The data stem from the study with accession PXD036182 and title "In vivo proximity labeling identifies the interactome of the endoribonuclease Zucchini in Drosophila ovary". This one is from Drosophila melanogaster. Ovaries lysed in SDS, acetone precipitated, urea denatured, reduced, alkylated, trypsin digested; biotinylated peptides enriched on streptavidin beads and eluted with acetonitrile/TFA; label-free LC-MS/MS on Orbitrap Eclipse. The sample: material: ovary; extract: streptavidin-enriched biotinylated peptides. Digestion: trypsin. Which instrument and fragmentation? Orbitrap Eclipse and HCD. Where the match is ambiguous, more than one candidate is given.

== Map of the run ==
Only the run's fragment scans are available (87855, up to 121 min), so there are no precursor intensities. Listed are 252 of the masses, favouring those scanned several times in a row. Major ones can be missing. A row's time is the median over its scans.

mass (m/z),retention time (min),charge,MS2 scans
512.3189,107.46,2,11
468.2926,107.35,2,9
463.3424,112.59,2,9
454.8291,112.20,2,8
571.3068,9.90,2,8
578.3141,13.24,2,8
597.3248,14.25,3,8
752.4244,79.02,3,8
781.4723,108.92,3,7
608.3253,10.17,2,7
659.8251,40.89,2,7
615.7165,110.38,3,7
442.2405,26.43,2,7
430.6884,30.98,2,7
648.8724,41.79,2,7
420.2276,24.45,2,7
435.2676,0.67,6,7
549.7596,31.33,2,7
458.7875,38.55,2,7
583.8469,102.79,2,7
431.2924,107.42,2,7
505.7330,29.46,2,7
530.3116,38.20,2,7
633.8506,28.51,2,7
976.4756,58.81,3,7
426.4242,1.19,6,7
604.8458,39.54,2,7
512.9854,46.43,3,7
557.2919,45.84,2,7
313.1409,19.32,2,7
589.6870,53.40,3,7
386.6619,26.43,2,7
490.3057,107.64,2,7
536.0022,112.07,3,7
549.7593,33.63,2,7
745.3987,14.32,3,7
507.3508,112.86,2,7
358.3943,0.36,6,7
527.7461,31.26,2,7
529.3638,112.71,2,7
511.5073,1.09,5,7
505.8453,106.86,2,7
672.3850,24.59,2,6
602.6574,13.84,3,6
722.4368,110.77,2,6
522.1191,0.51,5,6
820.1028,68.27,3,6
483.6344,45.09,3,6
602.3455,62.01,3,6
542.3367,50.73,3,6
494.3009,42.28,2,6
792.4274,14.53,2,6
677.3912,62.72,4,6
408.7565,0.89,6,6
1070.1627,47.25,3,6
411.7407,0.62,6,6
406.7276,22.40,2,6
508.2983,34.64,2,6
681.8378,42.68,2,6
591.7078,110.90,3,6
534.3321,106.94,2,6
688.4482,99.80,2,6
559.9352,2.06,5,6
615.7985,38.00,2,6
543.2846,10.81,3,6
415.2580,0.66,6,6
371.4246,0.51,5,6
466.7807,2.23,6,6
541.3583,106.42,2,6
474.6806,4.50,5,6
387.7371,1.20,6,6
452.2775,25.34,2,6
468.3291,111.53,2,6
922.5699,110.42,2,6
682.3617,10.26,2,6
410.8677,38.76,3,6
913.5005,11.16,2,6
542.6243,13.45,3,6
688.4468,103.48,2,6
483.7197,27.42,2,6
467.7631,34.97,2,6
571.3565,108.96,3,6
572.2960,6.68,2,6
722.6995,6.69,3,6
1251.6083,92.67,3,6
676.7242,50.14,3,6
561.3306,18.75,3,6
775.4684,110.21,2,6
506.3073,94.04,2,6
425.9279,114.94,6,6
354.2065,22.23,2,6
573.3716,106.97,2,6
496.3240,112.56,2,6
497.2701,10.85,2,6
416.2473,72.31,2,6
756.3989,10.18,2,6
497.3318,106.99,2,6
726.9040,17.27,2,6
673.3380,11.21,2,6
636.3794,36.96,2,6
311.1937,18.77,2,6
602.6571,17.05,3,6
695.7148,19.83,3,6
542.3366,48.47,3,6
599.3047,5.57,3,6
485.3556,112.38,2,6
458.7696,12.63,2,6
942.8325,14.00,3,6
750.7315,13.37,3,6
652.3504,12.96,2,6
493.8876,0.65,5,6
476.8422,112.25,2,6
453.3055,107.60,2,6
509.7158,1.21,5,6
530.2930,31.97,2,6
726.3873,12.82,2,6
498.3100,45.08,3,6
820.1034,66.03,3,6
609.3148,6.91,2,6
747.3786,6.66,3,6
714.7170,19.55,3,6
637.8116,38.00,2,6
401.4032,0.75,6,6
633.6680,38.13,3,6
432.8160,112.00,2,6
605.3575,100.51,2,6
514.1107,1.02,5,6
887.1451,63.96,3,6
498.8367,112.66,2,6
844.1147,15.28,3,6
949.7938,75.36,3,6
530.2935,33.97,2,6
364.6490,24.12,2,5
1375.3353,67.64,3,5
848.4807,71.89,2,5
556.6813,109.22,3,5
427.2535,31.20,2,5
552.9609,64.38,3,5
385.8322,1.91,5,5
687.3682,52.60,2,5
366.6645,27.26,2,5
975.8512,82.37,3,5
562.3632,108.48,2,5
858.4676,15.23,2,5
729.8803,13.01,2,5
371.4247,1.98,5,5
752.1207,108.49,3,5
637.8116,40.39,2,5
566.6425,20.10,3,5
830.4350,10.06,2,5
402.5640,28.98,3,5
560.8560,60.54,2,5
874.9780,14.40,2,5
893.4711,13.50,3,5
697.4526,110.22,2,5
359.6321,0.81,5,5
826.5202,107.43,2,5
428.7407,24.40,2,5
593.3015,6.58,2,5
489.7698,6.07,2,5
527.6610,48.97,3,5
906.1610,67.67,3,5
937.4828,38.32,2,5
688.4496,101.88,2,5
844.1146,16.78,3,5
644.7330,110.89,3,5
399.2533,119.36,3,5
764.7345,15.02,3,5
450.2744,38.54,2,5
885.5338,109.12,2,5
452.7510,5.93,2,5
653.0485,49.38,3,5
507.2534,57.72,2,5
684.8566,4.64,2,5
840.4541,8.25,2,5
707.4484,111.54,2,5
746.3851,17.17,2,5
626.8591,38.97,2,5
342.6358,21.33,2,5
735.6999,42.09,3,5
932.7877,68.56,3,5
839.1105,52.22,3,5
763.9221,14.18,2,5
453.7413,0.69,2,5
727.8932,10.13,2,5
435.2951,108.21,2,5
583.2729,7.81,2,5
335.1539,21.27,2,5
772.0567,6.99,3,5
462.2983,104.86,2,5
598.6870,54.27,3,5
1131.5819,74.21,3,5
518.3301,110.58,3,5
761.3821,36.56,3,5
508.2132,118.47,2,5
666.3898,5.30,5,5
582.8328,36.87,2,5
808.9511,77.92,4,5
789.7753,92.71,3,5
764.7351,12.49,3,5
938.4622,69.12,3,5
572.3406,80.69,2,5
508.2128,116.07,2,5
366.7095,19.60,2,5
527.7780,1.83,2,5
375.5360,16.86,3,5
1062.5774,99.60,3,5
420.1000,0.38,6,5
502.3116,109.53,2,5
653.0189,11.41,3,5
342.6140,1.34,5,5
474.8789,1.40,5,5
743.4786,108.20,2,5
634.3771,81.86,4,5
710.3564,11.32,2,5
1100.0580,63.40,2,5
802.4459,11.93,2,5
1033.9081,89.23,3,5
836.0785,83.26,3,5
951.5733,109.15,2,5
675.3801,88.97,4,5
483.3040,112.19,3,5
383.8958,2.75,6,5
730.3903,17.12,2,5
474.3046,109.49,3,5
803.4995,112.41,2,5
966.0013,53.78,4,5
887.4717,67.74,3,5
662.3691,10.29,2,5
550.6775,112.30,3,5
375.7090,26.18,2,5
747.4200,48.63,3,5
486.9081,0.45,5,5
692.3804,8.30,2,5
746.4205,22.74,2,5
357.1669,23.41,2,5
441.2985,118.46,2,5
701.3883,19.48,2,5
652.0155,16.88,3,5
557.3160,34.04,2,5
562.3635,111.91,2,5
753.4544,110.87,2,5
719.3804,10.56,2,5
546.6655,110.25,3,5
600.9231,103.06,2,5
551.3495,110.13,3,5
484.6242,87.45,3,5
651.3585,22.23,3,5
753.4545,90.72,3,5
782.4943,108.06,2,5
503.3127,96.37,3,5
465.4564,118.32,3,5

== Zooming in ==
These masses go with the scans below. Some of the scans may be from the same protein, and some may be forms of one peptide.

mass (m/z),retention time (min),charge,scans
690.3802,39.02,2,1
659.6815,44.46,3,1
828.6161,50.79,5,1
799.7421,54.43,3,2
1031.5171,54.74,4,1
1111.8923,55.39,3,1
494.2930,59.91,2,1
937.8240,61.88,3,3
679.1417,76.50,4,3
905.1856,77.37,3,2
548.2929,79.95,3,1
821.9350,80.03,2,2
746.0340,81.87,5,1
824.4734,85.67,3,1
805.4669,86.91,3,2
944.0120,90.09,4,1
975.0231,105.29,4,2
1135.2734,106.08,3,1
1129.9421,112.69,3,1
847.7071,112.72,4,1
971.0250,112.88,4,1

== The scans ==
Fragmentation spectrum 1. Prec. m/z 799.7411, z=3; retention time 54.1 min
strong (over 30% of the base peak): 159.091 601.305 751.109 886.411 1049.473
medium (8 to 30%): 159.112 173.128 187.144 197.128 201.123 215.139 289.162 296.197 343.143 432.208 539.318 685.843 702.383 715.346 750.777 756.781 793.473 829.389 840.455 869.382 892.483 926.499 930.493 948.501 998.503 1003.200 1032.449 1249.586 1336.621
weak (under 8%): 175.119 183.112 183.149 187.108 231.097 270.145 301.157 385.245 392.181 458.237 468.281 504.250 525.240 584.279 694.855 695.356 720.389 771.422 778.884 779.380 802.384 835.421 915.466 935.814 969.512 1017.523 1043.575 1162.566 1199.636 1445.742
Annotation: {"y1 +R": 175.119, "y2 +N": 289.162, "y4 +SQ": 504.250, "y5 +P": 601.305, "y5^2+": 301.157, "y6 +N": 715.346, "y7 +N": 829.389, "y8 +G": 886.411, "y9 +Y": 1049.473, "y9^2+": 525.240, "y10 +I": 1162.566, "y11 +S": 1249.586, "y12 +S": 1336.621, "b2 +LT": 215.139, "b4 +VA": 385.245, "b7 +TAY": 720.389, "b9 +LD": 948.501, "y5-NH3": 584.279, "y8-NH3": 869.382, "y9-NH3": 1032.449, "b2-H2O": 197.128, "b3-H2O": 296.197, "b5-H2O": 468.281, "b6-H2O": 539.318, "b7-H2O": 702.383, "b9-H2O": 930.493, "b10-H2O": 1043.575, "a2": 187.144, "internal-TV-CO": 173.128, "internal-TV-H2O": 183.112, "internal-TV": 201.123, "internal-YLD": 392.181}
Peptide call: LTVATAYLDLSSIYGNNPSQNR (high)
Protein: IP19154p (CG4009-RA, B5RJI8)

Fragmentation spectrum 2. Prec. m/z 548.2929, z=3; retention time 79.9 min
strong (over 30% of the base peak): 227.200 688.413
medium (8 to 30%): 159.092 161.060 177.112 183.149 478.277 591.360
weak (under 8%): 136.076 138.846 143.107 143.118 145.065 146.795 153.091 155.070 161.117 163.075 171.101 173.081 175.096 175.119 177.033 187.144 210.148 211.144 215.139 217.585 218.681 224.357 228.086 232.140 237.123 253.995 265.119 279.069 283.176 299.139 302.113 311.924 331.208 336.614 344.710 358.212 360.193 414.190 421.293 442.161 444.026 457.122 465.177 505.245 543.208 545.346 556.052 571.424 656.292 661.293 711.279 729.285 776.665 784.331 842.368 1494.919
Annotation: {"y1 +R": 175.119, "y2 +G": 232.140, "y3 +V": 331.208, "y4 +F": 478.277, "y5 +L": 591.360, "y6 +P": 688.413, "y6^2+": 344.710, "b2 +IT": 215.139, "b5 +YYD": 656.292, "b6 +W": 842.368, "b3-H2O": 360.193, "a2": 187.144, "internal-PLF": 358.212, "internal-YYD": 442.161, "internal-YDW": 465.177, "internal-TYYD": 543.208, "immonium Y": 136.076, "immonium W": 159.092}
Peptide call: ITYYDWLPLFVGR (high)
Protein: IP19154p (CG4009-RA, B5RJI8)

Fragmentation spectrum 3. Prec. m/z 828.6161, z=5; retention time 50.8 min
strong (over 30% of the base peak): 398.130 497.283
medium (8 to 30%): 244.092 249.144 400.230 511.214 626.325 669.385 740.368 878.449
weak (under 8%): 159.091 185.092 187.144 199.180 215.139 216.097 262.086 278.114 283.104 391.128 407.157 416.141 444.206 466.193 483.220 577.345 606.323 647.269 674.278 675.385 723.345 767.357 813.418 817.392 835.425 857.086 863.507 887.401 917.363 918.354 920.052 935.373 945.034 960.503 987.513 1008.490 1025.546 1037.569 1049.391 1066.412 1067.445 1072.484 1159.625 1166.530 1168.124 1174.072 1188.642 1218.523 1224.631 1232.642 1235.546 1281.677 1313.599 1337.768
Annotation: {"y4": 400.230, "y5 +P": 497.283, "y5^2+": 249.144, "y6 +E": 626.325, "y7 +N": 740.368, "y8 +M(ox)": 887.401, "y8^2+": 444.206, "y10 +GQ": 1072.484, "y11 +Y": 1235.546, "y28^3+": 987.513, "b4": 416.141, "b8": 935.373, "b9 +M": 1066.412, "y7-NH3": 723.345, "y10-CH4SO": 1008.490, "y11-NH3": 1218.523, "b3-H2O": 283.104, "b4-H2O": 398.130, "b5-H2O": 511.214, "b6-H2O": 674.278, "b8-H2O": 917.363, "b8-NH3": 918.354, "b9-NH3": 1049.391, "internal-NE-CO": 216.097, "internal-NE": 244.092, "internal-M(ox)N": 262.086, "internal-YN": 278.114, "internal-M(ox)NE": 391.128, "internal-YNE": 407.157}
Peptide call: EGNDLYNEMIEGGVISLKDKTSKVALVYGQM(ox)NEPPGAR (fairly high)
Protein: ATP synthase subunit beta, mitochondrial (ATPsynbeta, Q05825)

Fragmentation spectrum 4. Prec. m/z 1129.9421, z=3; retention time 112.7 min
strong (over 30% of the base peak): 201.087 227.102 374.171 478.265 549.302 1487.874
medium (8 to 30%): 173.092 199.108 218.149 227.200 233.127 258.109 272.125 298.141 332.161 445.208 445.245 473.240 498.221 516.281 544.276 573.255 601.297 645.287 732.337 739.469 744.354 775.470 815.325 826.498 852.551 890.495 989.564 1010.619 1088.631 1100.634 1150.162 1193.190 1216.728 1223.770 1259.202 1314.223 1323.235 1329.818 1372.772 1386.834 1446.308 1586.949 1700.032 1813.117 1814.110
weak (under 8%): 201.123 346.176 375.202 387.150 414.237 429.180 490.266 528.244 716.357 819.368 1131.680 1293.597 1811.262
Annotation: {"y2 +AK": 218.149, "y4 +PY": 478.265, "y5 +A": 549.302, "y7 +LL": 775.470, "y8 +D": 890.495, "y9 +V": 989.564, "y10 +V": 1088.631, "y11 +K": 1216.728, "y12 +I": 1329.818, "y13 +G": 1386.834, "y14 +T": 1487.874, "y15 +V": 1586.949, "y16 +L": 1700.032, "y17 +I": 1813.117, "y22^2+": 1193.190, "b2 +AE": 201.087, "b3 +A": 272.125, "b5 +PE": 498.221, "b6 +F": 645.287, "b7 +V": 744.354, "y2-NH3": 201.123, "y24-NH3^2+": 1314.223, "a2": 173.092, "a7": 716.357, "internal-PE-CO": 199.108, "internal-PE": 227.102, "internal-EQ": 258.109, "internal-EAP": 298.141, "internal-APY": 332.161, "internal-PEF": 374.171, "internal-FVQ": 375.202, "internal-EQE": 387.150, "internal-APEF": 445.208, "internal-LAPY": 445.245, "internal-PEFV": 473.240, "internal-PEFVQ": 601.297, "internal-PEFVQM": 732.337, "y17 M+1": 1814.110}
Peptide call: AEAPEFVQMSVEQEILVTGIKVVDLLAPYAK (high)
Protein: ATP synthase subunit beta, mitochondrial (ATPsynbeta, Q05825)

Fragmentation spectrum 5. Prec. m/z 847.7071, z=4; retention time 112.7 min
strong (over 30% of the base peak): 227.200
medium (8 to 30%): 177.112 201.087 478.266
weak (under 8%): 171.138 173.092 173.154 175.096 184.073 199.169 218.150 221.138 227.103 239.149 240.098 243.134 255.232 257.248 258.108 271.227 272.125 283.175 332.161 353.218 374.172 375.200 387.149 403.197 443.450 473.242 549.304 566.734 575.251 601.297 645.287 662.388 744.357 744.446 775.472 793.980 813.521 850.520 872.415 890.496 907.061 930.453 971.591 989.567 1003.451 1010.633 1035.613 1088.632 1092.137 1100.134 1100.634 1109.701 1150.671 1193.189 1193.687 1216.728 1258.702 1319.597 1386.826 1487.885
The same neutral mass as scan 4, at another charge and at about the same time. Recurring here: scan 4's y7, y8, y9, y10, y11, y13, y14 and y22^2+.
Annotation: {"y2 +AK": 218.150, "y4 +PY": 478.266, "y5 +A": 549.304, "y6 +L": 662.388, "y7 +L": 775.472, "y8 +D": 890.496, "y9 +V": 989.567, "y10 +V": 1088.632, "y11 +K": 1216.728, "y13 +GI": 1386.826, "y14 +T": 1487.885, "y14^2+": 744.446, "y15^2+ +V": 793.980, "y16^2+ +L": 850.520, "y17^2+ +I": 907.061, "y18^2+ +E": 971.591, "y19^2+ +Q": 1035.613, "y20^2+ +E": 1100.134, "y22^2+ +SV": 1193.189, "y23^2+ +M": 1258.702, "b2 +AE": 201.087, "b3 +A": 272.125, "b6 +PEF": 645.287, "b7 +V": 744.357, "b8 +Q": 872.415, "b9 +M": 1003.451, "a2": 173.092, "internal-APY": 332.161, "internal-PEF": 374.172, "internal-FVQ": 375.200, "internal-EQE": 387.149, "internal-APYA": 403.197, "internal-PEFV": 473.242, "internal-PEFVQ": 601.297, "y20^2+ M+1": 1100.634, "y22^2+ M+1": 1193.687}
Peptide call: AEAPEFVQMSVEQEILVTGIKVVDLLAPYAK (high)
Protein: ATP synthase subunit beta, mitochondrial (ATPsynbeta, Q05825)

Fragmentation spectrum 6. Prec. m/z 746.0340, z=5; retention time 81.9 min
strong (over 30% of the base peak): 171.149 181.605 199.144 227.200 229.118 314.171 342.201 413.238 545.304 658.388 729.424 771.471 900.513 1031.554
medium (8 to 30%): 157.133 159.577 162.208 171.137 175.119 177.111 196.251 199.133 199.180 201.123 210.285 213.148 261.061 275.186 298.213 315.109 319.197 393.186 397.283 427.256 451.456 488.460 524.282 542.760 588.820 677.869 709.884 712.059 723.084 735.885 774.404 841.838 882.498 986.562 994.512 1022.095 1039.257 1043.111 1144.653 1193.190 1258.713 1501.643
Annotation: {"y5": 545.304, "y6 +I": 658.388, "y7 +L": 771.471, "y8 +E": 900.513, "y9 +M": 1031.554, "y13^2+": 729.424, "y31^3+": 1039.257, "b2 +VV": 199.144, "b3 +D": 314.171, "b4 +L": 427.256, "y2-NH3": 201.123, "y8-H2O": 882.498, "a2": 171.149, "internal-LLA": 298.213, "internal-DLL": 342.201, "internal-DLLA": 413.238}
Peptide call: VVDLLAPYAKGGKIGLFGGAGVGKTVLIMELINNVAK (fairly high)
Protein: ATP synthase subunit beta, mitochondrial (ATPsynbeta, Q05825)

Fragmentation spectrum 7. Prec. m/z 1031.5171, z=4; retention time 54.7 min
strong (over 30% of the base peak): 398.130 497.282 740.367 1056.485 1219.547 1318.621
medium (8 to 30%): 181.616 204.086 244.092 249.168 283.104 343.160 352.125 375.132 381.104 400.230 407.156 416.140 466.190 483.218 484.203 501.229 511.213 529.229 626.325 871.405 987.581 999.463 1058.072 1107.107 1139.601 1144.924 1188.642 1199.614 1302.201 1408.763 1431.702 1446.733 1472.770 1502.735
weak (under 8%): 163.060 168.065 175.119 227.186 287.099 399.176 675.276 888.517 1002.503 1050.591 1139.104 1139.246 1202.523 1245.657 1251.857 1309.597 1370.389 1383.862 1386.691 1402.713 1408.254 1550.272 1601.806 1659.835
Relative to scan 3, this peptide measures about 16.00 Da lighter. Recurring here: that scan's b4, y4, y5, y6 and y7. Moved by the same mass: that scan's y8 to 871.405, y10 to 1056.485, y11 to 1219.547.
Annotation: {"y1 +R": 175.119, "y4 +PGA": 400.230, "y5 +P": 497.282, "y6 +E": 626.325, "y7 +N": 740.367, "y8 +M": 871.405, "y9 +Q": 999.463, "y10 +G": 1056.485, "y11 +Y": 1219.547, "y12 +V": 1318.621, "y13 +L": 1431.702, "y14 +A": 1502.735, "y15 +V": 1601.806, "y27^2+": 1408.254, "y28^2+ +E": 1472.770, "b4": 416.140, "b5 +L": 529.229, "y11-NH3": 1202.523, "b3-H2O": 283.104, "b4-H2O": 398.130, "b5-H2O": 511.213, "a5": 501.229, "internal-NE": 244.092, "internal-GND": 287.099, "internal-NDL": 343.160, "internal-NEM": 375.132, "internal-YNE": 407.156, "y27^2+ M+1": 1408.763}
Peptide call: EGNDLYNEMIEGGVISLKDKTSKVALVYGQMNEPPGAR (fairly high)
Protein: ATP synthase subunit beta, mitochondrial (ATPsynbeta, Q05825)

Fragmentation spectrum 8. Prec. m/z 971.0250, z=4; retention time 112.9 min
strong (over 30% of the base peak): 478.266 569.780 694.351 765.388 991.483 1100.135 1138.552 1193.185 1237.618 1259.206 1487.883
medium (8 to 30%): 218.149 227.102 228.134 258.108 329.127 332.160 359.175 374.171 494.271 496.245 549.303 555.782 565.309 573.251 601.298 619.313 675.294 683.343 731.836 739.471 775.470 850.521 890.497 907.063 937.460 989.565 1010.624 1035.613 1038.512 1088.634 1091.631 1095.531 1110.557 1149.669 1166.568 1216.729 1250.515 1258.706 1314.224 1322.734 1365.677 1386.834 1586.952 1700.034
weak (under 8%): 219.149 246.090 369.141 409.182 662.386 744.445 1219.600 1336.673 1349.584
Against scan 4, the neutral mass is about 493.27 Da heavier. The peaks in common include scan 4's y9, y10, y11, y13, y14, y15, y16 and y22^2+. Moved by the same mass: that scan's b2 to 694.351 (b7 here), b3 to 765.388 (b8 here), b5 to 991.483 (b10 here), b6 to 1138.552 (b11 here), b7 to 1237.618 (b12 here).
Annotation: {"y2 +AK": 218.149, "y4 +PY": 478.266, "y5 +A": 549.303, "y6 +L": 662.386, "y7 +L": 775.470, "y8 +D": 890.497, "y9 +V": 989.565, "y10 +V": 1088.634, "y11 +K": 1216.729, "y13 +GI": 1386.834, "y14 +T": 1487.883, "y14^2+": 744.445, "y15 +V": 1586.952, "y16 +L": 1700.034, "y16^2+": 850.521, "y17^2+ +I": 907.063, "y19^2+ +QE": 1035.613, "y20^2+ +E": 1100.135, "y21^2+ +V": 1149.669, "y22^2+ +S": 1193.185, "y23^2+ +M": 1258.706, "y24^2+ +Q": 1322.734, "b5": 494.271, "b6 +A": 565.309, "b7 +E": 694.351, "b8 +A": 765.388, "b10 +PE": 991.483, "b10^2+": 496.245, "b11 +F": 1138.552, "b11^2+": 569.780, "b12 +V": 1237.618, "b12^2+": 619.313, "b13 +Q": 1365.677, "b13^2+": 683.343, "y20-NH3^2+": 1091.631, "y24-NH3^2+": 1314.224, "b12-H2O": 1219.600, "a11": 1110.557, "internal-PE": 227.102, "internal-VQ": 228.134, "internal-EQ": 258.108, "internal-APY": 332.160, "internal-PEF": 374.171, "internal-HAEA": 409.182, "internal-PEFVQ": 601.298, "y23^2+ M+1": 1259.206}
Peptide call: TAAIHAEAPEFVQMSVEQEILVTGIKVVDLLAPYAK (high)
Protein: ATP synthase subunit beta, mitochondrial (ATPsynbeta, Q05825)
Further peaks fit a co-eluting peptide: NMITGTSQADC(cam)AVLIVAAGTGEFEAGISK (3+, m/z 971.15): b2 246.090, b3 359.175, y9 937.460, y10 1038.512, y11 1095.531, y12 1166.568, b12 1250.515, y14 1336.673, b13 1349.584

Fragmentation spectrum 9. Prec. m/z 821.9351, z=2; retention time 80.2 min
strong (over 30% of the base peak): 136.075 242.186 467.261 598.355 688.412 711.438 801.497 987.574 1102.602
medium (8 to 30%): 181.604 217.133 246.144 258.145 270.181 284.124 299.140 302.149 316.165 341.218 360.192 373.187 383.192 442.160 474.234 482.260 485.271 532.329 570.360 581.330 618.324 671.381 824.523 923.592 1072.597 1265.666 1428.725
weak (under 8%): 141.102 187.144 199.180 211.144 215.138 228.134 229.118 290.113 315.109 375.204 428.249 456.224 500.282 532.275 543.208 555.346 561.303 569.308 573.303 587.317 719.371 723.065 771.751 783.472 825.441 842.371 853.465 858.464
Same neutral mass as scan 2, in a different charge state and at about the same time. Shared peaks include scan 2's b2, b6 and y6.
Annotation: {"y6": 688.412, "y7 +L": 801.497, "y8 +W": 987.574, "y9 +D": 1102.602, "y10 +Y": 1265.666, "y11 +Y": 1428.725, "b2 +IT": 215.138, "b6": 842.371, "y6-NH3": 671.381, "b3-H2O": 360.192, "a2": 187.144, "internal-YYD": 442.160, "internal-TYYD": 543.208, "immonium Y": 136.075}
Peptide call: ITYYDWLPLFVGR (high)
Protein: IP19154p (CG4009-RA, B5RJI8)

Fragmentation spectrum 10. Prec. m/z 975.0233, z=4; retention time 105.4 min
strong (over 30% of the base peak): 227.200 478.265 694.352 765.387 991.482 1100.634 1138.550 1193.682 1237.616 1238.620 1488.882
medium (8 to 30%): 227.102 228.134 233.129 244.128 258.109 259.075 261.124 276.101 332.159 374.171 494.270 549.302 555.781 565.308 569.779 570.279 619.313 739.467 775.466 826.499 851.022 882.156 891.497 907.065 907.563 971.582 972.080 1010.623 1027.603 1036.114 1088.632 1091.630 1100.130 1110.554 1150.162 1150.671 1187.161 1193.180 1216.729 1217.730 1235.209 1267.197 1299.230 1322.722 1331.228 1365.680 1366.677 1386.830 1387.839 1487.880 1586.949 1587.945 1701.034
Against scan 8, the neutral mass is about 15.99 Da heavier. Recurring here: that scan's y10, y11, y13, y14, y15, y17^2+, y20^2+ and y22^2+.
Annotation: {"y4": 478.265, "y5 +A": 549.302, "y7 +LL": 775.466, "y10 +VVD": 1088.632, "y11 +K": 1216.729, "y13 +GI": 1386.830, "y14 +T": 1487.880, "y15 +V": 1586.949, "y17^2+ +IL": 907.065, "y18^2+ +E": 971.582, "y20^2+ +EQ": 1100.130, "y22^2+ +SV": 1193.180, "b3 +TAA": 244.128, "b5 +IH": 494.270, "b6 +A": 565.308, "b7 +E": 694.352, "b8 +A": 765.387, "b10 +PE": 991.482, "b11 +F": 1138.550, "b11^2+": 569.779, "b12 +V": 1237.616, "b12^2+": 619.313, "b13 +Q": 1365.680, "a11": 1110.554, "internal-PE": 227.102, "internal-VQ": 228.134, "internal-PY-CO": 233.129, "internal-EQ": 258.109, "internal-PY": 261.124, "internal-QM(ox)": 276.101, "internal-APY": 332.159, "internal-PEF": 374.171, "b11^2+ M+1": 570.279, "y17^2+ M+1": 907.563, "y18^2+ M+1": 972.080, "y20^2+ M+1": 1100.634, "y22^2+ M+1": 1193.682, "y11 M+1": 1217.730, "b12 M+1": 1238.620, "b13 M+1": 1366.677, "y13 M+1": 1387.839, "y14 M+1": 1488.882, "y15 M+1": 1587.945}
Peptide call: TAAIHAEAPEFVQM(ox)SVEQEILVTGIKVVDLLAPYAK (high)
Protein: ATP synthase subunit beta, mitochondrial (ATPsynbeta, Q05825)

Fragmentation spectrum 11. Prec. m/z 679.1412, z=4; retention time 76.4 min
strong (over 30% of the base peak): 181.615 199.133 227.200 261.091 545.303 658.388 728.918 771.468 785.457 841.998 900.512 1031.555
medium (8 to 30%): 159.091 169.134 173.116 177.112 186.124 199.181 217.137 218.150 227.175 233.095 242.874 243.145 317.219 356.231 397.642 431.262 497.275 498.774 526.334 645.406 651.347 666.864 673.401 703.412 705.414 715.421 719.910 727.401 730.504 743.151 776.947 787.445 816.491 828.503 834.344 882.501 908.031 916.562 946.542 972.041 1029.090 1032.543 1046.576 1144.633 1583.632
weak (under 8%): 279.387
Relative to scan 6, this peptide measures about 1012.60 Da lighter. Recurring here: that scan's y5, y6, y7, y8 and y9.
Annotation: {"y2 +AK": 218.150, "y3 +V": 317.219, "y4 +N": 431.262, "y5 +N": 545.303, "y6 +I": 658.388, "y7 +L": 771.468, "y8 +E": 900.512, "y9 +M": 1031.555, "y10 +I": 1144.633, "b3 +GGK": 243.145, "b4 +I": 356.231, "b6 +GL": 526.334, "b7 +F": 673.401, "b9 +GG": 787.445, "b16^2+": 728.918, "b17^2+ +L": 785.457, "b18^2+ +I": 841.998, "b20^2+ +ME": 972.041, "y8-H2O": 882.501, "b16-H2O^2+": 719.910, "b17-NH3^2+": 776.947, "a7": 645.406, "internal-GK": 186.124, "internal-LI-CO": 199.181, "internal-LI": 227.175, "internal-ME-CO": 233.095, "internal-ME": 261.091}
Peptide call: GGKIGLFGGAGVGK(cam)TVLIMELINNVAK (medium)
Protein: ATP synthase subunit beta, mitochondrial (ATPsynbeta, Q05825), if the peptide is right

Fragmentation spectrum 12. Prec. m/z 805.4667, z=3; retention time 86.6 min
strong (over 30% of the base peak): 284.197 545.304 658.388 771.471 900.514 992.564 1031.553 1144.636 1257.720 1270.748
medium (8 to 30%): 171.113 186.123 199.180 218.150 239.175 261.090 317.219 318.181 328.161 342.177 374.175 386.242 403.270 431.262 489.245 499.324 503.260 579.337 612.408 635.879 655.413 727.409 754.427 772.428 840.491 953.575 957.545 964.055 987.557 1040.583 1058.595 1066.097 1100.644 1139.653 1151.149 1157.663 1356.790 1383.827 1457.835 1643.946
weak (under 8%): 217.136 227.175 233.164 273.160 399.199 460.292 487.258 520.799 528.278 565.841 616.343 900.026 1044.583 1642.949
Relative to scan 6, the neutral mass is about 1311.76 Da lighter. Recurring here: scan 6's y6, y7, y8 and y9.
Annotation: {"y2 +AK": 218.150, "y3 +V": 317.219, "y6 +INN": 658.388, "y7 +L": 771.471, "y7^2+": 386.242, "y8 +E": 900.514, "y9 +M": 1031.553, "y10 +I": 1144.636, "y11 +L": 1257.720, "y12 +V": 1356.790, "y13 +T": 1457.835, "y15 +GK": 1642.949, "y17^2+ +GV": 900.026, "y19^2+ +GA": 964.055, "y21^2+ +FG": 1066.097, "y23^2+ +GL": 1151.149, "b2 +IG": 171.113, "b3 +L": 284.197, "b4 +F": 431.262, "b6 +GG": 545.304, "b7 +A": 616.343, "b9 +GV": 772.428, "b11 +GK": 957.545, "b12 +T": 1058.595, "b13 +V": 1157.663, "b13^2+": 579.337, "b14 +L": 1270.748, "b14^2+": 635.879, "b15 +I": 1383.827, "b20^2+": 992.564, "y5-NH3": 528.278, "b9-H2O": 754.427, "b12-H2O": 1040.583, "b12-H2O^2+": 520.799, "b13-H2O": 1139.653, "a4": 403.270, "internal-GK": 186.123, "internal-LI-CO": 199.180, "internal-LI": 227.175, "internal-ME": 261.090, "internal-GLF": 318.181, "internal-NNV": 328.161, "internal-INN": 342.177, "internal-IME": 374.175, "internal-NNVA": 399.199, "internal-LIME": 487.258, "y15 M+1": 1643.946}
Peptide call: IGLFGGAGVGKTVLIMELINNVAK (high)
Protein: ATP synthase subunit beta, mitochondrial (ATPsynbeta, Q05825)

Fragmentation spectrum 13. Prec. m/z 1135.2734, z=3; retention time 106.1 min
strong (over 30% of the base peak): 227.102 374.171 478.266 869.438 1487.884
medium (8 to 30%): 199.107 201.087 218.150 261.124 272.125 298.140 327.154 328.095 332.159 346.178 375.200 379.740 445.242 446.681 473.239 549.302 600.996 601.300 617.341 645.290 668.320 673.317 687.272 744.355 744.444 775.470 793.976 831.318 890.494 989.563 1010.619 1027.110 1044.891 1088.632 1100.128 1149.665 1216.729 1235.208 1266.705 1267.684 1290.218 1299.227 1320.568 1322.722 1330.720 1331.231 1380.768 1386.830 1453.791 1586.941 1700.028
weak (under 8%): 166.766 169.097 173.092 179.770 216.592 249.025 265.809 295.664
Against scan 4, this peptide measures about 15.99 Da heavier. Shared peaks include scan 4's y8, y9, y10, y11, y13, y14, y15 and y16.
Annotation: {"y2 +AK": 218.150, "y4 +PY": 478.266, "y5 +A": 549.302, "y7 +LL": 775.470, "y8 +D": 890.494, "y9 +V": 989.563, "y10 +V": 1088.632, "y11 +K": 1216.729, "y13 +GI": 1386.830, "y14 +T": 1487.884, "y14^2+": 744.444, "y15 +V": 1586.941, "y15^2+": 793.976, "y16 +L": 1700.028, "y20^2+": 1100.128, "y21^2+ +V": 1149.665, "y23^2+ +M(ox)S": 1266.705, "y24^2+ +Q": 1330.720, "y26^2+ +FV": 1453.791, "b2 +AE": 201.087, "b3 +A": 272.125, "b6 +PEF": 645.290, "b7 +V": 744.355, "a2": 173.092, "internal-AP": 169.097, "internal-PE-CO": 199.107, "internal-PE": 227.102, "internal-PY": 261.124, "internal-EAP": 298.140, "internal-APY": 332.159, "internal-PEF": 374.171, "internal-FVQ": 375.200, "internal-LAPY": 445.242, "internal-PEFV": 473.239, "internal-PEFVQ": 601.300, "y24^2+ M+1": 1331.231}
Peptide call: AEAPEFVQM(ox)SVEQEILVTGIKVVDLLAPYAK (high)
Protein: ATP synthase subunit beta, mitochondrial (ATPsynbeta, Q05825)

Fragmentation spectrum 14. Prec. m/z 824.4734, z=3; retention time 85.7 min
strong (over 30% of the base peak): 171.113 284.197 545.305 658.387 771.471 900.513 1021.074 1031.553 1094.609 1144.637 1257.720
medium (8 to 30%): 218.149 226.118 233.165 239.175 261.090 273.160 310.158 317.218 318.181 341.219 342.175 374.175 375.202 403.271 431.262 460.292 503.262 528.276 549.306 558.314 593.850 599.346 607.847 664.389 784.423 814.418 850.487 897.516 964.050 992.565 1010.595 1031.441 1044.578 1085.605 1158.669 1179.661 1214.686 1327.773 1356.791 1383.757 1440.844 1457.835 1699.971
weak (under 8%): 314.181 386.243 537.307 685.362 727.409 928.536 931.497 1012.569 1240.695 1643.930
Against scan 12, the neutral mass is about 57.02 Da heavier. The peaks in common include scan 12's y7, y7^2+, y8, y9, y10, y11, y12 and y13. Moved by the same mass, divided by the ion's charge: scan 12's b13 to 1214.686, b13^2+ to 607.847, b14 to 1327.773, b14^2+ to 664.389, b15 to 1440.844.
Annotation: {"y2 +AK": 218.149, "y3 +V": 317.218, "y6 +INN": 658.387, "y7 +L": 771.471, "y7^2+": 386.243, "y8 +E": 900.513, "y9 +M": 1031.553, "y10 +I": 1144.637, "y11 +L": 1257.720, "y12 +V": 1356.791, "y13 +T": 1457.835, "y15 +GK(cam)": 1699.971, "y15^2+": 850.487, "y17^2+ +GV": 928.536, "y19^2+ +GA": 992.565, "y21^2+ +FG": 1094.609, "y23^2+ +GL": 1179.661, "b2 +IG": 171.113, "b3 +L": 284.197, "b4 +F": 431.262, "b6 +GG": 545.305, "b12^2+": 558.314, "b13 +V": 1214.686, "b13^2+": 607.847, "b14 +L": 1327.773, "b14^2+": 664.389, "b15 +I": 1440.844, "b19^2+": 964.050, "b20^2+ +N": 1021.074, "y5-NH3": 528.276, "y11-NH3": 1240.695, "y21-H2O^2+": 1085.605, "b12-H2O^2+": 549.306, "b20-NH3^2+": 1012.569, "a4": 403.271, "internal-ME": 261.090, "internal-GLF": 318.181, "internal-LIN": 341.219, "internal-INN": 342.175, "internal-IME": 374.175, "internal-GLFG": 375.202}
Peptide call: IGLFGGAGVGK(cam)TVLIMELINNVAK (medium)
Protein: ATP synthase subunit beta, mitochondrial (ATPsynbeta, Q05825), if the peptide is right

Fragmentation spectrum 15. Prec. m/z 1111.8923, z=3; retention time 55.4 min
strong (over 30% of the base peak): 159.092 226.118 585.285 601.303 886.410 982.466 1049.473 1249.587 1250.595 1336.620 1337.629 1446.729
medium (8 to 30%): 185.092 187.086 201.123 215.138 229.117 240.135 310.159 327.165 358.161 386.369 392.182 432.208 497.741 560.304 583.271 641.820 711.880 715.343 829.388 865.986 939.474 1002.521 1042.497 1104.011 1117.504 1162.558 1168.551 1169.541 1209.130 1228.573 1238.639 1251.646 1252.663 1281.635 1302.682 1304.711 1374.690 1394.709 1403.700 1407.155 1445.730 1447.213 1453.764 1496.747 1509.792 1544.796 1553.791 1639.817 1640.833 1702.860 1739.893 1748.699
Against scan 1, the neutral mass is about 936.45 Da heavier. Shared peaks include that scan's y5, y6, y7, y8, y9, y10, y11 and y12.
Annotation: {"y5": 601.303, "y6 +N": 715.343, "y7 +N": 829.388, "y8 +G": 886.410, "y9 +Y": 1049.473, "y10 +I": 1162.558, "y11 +S": 1249.587, "y12 +S": 1336.620, "y19^2+": 1042.497, "b2 +VE": 229.117, "b3 +E": 358.161, "b5 +PQ": 583.271, "b13^2+": 711.880, "b15-NH3": 1639.817, "a2": 201.123, "internal-YLD": 392.182, "y11 M+1": 1250.595, "y12 M+1": 1337.629, "b15-NH3 M+1": 1640.833}
Peptide call: VEEPQPEKLTVATAYLDLSSIYGNNPSQNR (fairly high)
Protein: IP19154p (CG4009-RA, B5RJI8)

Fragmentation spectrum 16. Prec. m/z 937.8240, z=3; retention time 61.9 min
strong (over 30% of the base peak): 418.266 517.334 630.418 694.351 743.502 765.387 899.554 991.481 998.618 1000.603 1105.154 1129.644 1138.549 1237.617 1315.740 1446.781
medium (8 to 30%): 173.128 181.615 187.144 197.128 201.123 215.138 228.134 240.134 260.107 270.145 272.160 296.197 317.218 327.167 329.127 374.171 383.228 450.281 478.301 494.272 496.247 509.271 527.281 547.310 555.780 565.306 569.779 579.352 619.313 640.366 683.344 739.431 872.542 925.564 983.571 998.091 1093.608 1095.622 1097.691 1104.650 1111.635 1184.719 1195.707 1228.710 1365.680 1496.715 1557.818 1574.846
Compared with scan 8, the neutral mass is about 1069.62 Da lighter. Shared peaks include scan 8's b10, b10^2+, b11, b11^2+, b12, b12^2+, b13 and b13^2+. Moved by the same mass: that scan's y13 to 317.218 (y3 here), y14 to 418.266 (y4 here), y15 to 517.334 (y5 here), y16 to 630.418 (y6 here).
Annotation: {"y3 +GIK": 317.218, "y4 +T": 418.266, "y5 +V": 517.334, "y6 +L": 630.418, "y7 +I": 743.502, "y8 +E": 872.542, "y9 +Q": 1000.603, "y10 +E": 1129.644, "y11 +V": 1228.710, "y12 +S": 1315.740, "y13 +M": 1446.781, "y14 +Q": 1574.846, "b5": 494.272, "b6 +A": 565.306, "b7 +E": 694.351, "b8 +A": 765.387, "b10 +PE": 991.481, "b10^2+": 496.247, "b11 +F": 1138.549, "b11^2+": 569.779, "b12 +V": 1237.617, "b12^2+": 619.313, "b13 +Q": 1365.680, "b13^2+": 683.344, "b14 +M": 1496.715, "y4-NH3^2+": 201.123, "y9-NH3": 983.571, "y10-H2O": 1111.635, "y14-NH3": 1557.818, "internal-VQ": 228.134, "internal-QM": 260.107, "internal-TGI": 272.160, "internal-PEF": 374.171}
Peptide call: TAAIHAEAPEFVQMSVEQEILVTGIK (high)
Protein: ATP synthase subunit beta, mitochondrial (ATPsynbeta, Q05825)

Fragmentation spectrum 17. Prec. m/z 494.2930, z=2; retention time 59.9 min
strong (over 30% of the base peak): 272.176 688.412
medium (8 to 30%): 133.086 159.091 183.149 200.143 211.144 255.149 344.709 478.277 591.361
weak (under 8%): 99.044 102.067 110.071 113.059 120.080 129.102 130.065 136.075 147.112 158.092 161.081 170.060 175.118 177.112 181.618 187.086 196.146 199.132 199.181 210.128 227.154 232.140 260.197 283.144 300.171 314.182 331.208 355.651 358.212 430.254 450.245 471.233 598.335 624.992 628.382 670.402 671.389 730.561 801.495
Relative to scan 2, the neutral mass is about 655.29 Da lighter. The peaks in common include that scan's y1, y2, y3, y4, y5, y6 and y6^2+.
Annotation: {"y1 +R": 175.118, "y2 +G": 232.140, "y3 +V": 331.208, "y4 +F": 478.277, "y5 +L": 591.361, "y6 +P": 688.412, "y6^2+": 344.709, "y7 +L": 801.495, "b2 +WL": 300.171, "y1-NH3": 158.092, "y3-NH3": 314.182, "y6-NH3": 671.389, "a2": 272.176, "internal-LP-CO": 183.149, "internal-LP": 211.144, "internal-PLF": 358.212, "immonium F": 120.080, "immonium W": 159.091}
Peptide call: WLPLFVGR (high)
Protein: IP19154p (CG4009-RA, B5RJI8)

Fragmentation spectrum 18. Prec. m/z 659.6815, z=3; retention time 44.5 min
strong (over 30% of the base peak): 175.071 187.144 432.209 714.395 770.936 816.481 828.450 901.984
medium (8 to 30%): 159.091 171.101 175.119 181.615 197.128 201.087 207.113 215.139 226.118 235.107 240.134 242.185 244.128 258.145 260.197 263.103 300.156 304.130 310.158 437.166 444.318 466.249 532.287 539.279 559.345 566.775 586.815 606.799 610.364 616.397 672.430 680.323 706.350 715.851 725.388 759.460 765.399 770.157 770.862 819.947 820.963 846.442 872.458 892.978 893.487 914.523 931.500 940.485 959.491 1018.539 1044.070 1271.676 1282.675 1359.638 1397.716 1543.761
Annotation: {"y2 +IK": 260.197, "y3^2+ +L": 187.144, "y4 +A": 444.318, "y5 +D": 559.345, "y6 +L": 672.430, "y7 +S": 759.460, "y8 +G": 816.481, "y9 +D": 931.500, "y10 +S": 1018.539, "y13 +PGV": 1271.676, "y14^2+ +R": 714.395, "y15^2+ +I": 770.936, "y16^2+ +D": 828.450, "y17^2+ +F": 901.984, "b2 +SS": 175.071, "b4 +FD": 437.166, "b6 +IR": 706.350, "b9 +PGV": 959.491, "y2-H2O": 242.185, "y17-H2O^2+": 892.978, "b3-H2O": 304.130, "internal-SF-CO": 207.113, "internal-GVS-H2O": 226.118, "internal-SF": 235.107, "internal-GSL-H2O": 240.134, "internal-GVS": 244.128, "internal-GSL": 258.145, "internal-FD": 263.103, "internal-LDA": 300.156, "internal-FDIR": 532.287, "y17-H2O^2+ M+1": 893.487}
Peptide call: SSFDIRPGVSDGSLDALIK (high)
Protein: IP19154p (CG4009-RA, B5RJI8)

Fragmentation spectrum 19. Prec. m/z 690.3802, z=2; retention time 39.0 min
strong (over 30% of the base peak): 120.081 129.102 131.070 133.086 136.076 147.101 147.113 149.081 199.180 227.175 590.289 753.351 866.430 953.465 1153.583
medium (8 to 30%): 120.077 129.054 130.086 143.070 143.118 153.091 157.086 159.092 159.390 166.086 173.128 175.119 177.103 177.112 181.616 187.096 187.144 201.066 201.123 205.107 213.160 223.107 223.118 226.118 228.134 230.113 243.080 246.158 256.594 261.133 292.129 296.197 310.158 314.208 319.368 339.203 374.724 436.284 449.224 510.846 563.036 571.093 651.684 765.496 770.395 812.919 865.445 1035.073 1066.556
Annotation: {"y1 +R": 175.119, "y5": 590.289, "y6 +Y": 753.351, "y7 +L": 866.430, "y8 +S": 953.465, "y9 +L": 1066.556, "y10 +S": 1153.583, "b2 +LI": 227.175, "b3 +S": 314.208, "b3-H2O": 296.197, "a2": 199.180, "immonium Y": 136.076}
Peptide call: LISLSLYGEQTR (high)
Protein: IP19154p (CG4009-RA, B5RJI8)

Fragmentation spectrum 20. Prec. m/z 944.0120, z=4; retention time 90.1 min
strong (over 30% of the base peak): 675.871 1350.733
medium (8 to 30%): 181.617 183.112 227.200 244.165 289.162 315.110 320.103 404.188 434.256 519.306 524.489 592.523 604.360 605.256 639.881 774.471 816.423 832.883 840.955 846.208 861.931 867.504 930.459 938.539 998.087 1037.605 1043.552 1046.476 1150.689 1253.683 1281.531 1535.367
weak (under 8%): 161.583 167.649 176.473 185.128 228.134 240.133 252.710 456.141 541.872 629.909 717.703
Annotation: {"y2 +NR": 289.162, "y3 +D": 404.188, "y7": 816.423, "y8 +N": 930.459, "y9 +L": 1043.552, "y11 +PI": 1253.683, "y12 +P": 1350.733, "y12^2+": 675.871, "b10": 867.504, "b10^2+": 434.256, "b11 +A": 938.539, "b12 +V": 1037.605, "b12^2+": 519.306, "b13 +I": 1150.689, "b14^2+ +G": 604.360, "b15^2+ +A": 639.881, "internal-AL": 185.128, "internal-VQ": 228.134}
Peptide call: AAAAANGKIVAVIGAVVDVQFDDNLPPILNALEVDNR (fairly high)
Protein: ATP synthase subunit beta, mitochondrial (ATPsynbeta, Q05825)

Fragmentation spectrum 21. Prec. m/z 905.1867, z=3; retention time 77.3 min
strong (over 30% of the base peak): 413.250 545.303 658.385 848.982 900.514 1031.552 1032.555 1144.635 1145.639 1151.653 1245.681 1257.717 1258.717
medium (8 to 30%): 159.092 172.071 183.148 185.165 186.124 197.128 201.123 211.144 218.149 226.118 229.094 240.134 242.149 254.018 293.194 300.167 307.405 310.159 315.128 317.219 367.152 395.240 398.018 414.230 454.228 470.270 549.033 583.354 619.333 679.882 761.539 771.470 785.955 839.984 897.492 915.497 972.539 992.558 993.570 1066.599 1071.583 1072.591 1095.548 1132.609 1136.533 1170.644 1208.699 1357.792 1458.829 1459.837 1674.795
Relative to scan 12, this peptide measures about 299.16 Da heavier. The peaks in common include scan 12's y2, y3, y6, y7, y8, y9, y10 and y11. Moved by the same mass: that scan's b2 to 470.270 (b5 here), b3 to 583.354 (b6 here), b7 to 915.497 (b10 here), b9 to 1071.583 (b12 here).
Annotation: {"y2 +AK": 218.149, "y3 +V": 317.219, "y5 +NN": 545.303, "y6 +I": 658.385, "y7 +L": 771.470, "y8 +E": 900.514, "y9 +M": 1031.552, "y10 +I": 1144.635, "y11 +L": 1257.717, "y20^2+": 992.558, "b2 +(cam)-GG": 172.071, "b3 +K": 300.167, "b4 +I": 413.250, "b5 +G": 470.270, "b6 +L": 583.354, "b10": 915.497, "b12 +GV": 1071.583, "y2-NH3": 201.123, "y4-NH3": 414.230, "b4-H2O": 395.240, "b10-H2O": 897.492, "y9 M+1": 1032.555, "y11 M+1": 1258.717}
Peptide call: (cam)-GGKIGLFGGAGVGKTVLIMELINNVAK (medium)
Protein: ATP synthase subunit beta, mitochondrial (ATPsynbeta, Q05825), if the peptide is right

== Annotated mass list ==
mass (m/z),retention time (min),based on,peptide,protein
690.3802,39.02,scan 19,LISLSLYGEQTR,IP19154p (B5RJI8)
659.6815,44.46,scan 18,SSFDIRPGVSDGSLDALIK,IP19154p (B5RJI8)
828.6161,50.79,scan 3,EGNDLYNEMIEGGVISLKDKTSKVALVYGQM(ox)NEPPGAR,ATPsynbeta
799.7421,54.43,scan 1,LTVATAYLDLSSIYGNNPSQNR,IP19154p (B5RJI8)
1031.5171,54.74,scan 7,EGNDLYNEMIEGGVISLKDKTSKVALVYGQMNEPPGAR,ATPsynbeta
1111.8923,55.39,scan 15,VEEPQPEKLTVATAYLDLSSIYGNNPSQNR,IP19154p (B5RJI8)
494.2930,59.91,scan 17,WLPLFVGR,IP19154p (B5RJI8)
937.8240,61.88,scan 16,TAAIHAEAPEFVQMSVEQEILVTGIK,ATPsynbeta
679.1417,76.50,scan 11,GGKIGLFGGAGVGK(cam)TVLIMELINNVAK (uncertain),"ATPsynbeta, if the peptide is right"
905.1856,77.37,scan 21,(cam)-GGKIGLFGGAGVGKTVLIMELINNVAK (uncertain),"ATPsynbeta, if the peptide is right"
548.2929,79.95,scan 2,ITYYDWLPLFVGR,IP19154p (B5RJI8)
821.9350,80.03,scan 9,ITYYDWLPLFVGR,IP19154p (B5RJI8)
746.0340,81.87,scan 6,VVDLLAPYAKGGKIGLFGGAGVGKTVLIMELINNVAK,ATPsynbeta
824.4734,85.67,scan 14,IGLFGGAGVGK(cam)TVLIMELINNVAK (uncertain),"ATPsynbeta, if the peptide is right"
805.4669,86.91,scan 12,IGLFGGAGVGKTVLIMELINNVAK,ATPsynbeta
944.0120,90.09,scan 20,AAAAANGKIVAVIGAVVDVQFDDNLPPILNALEVDNR,ATPsynbeta
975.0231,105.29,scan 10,TAAIHAEAPEFVQM(ox)SVEQEILVTGIKVVDLLAPYAK,ATPsynbeta
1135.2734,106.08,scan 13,AEAPEFVQM(ox)SVEQEILVTGIKVVDLLAPYAK,ATPsynbeta
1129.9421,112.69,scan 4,AEAPEFVQMSVEQEILVTGIKVVDLLAPYAK,ATPsynbeta
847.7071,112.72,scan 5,AEAPEFVQMSVEQEILVTGIKVVDLLAPYAK,ATPsynbeta
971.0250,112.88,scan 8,TAAIHAEAPEFVQMSVEQEILVTGIKVVDLLAPYAK,ATPsynbeta

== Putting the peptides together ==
- Scans 1, 2, 9, 15, 17, 18 and 19: 6 peptides of IP19154p (CG4009-RA, B5RJI8). These scans cover residues 43-61, 143-154, 231-260 and 356-368 of its 658 residues.
- Scans 3, 4, 5, 6, 7, 8, 10, 12, 13, 16 and 20: 7 peptides of ATP synthase subunit beta, mitochondrial (ATPsynbeta, Q05825). These scans cover residues 32-68, 140-202 and 219-256 of its 505 residues. Scans 11, 14 and 21 may belong here too.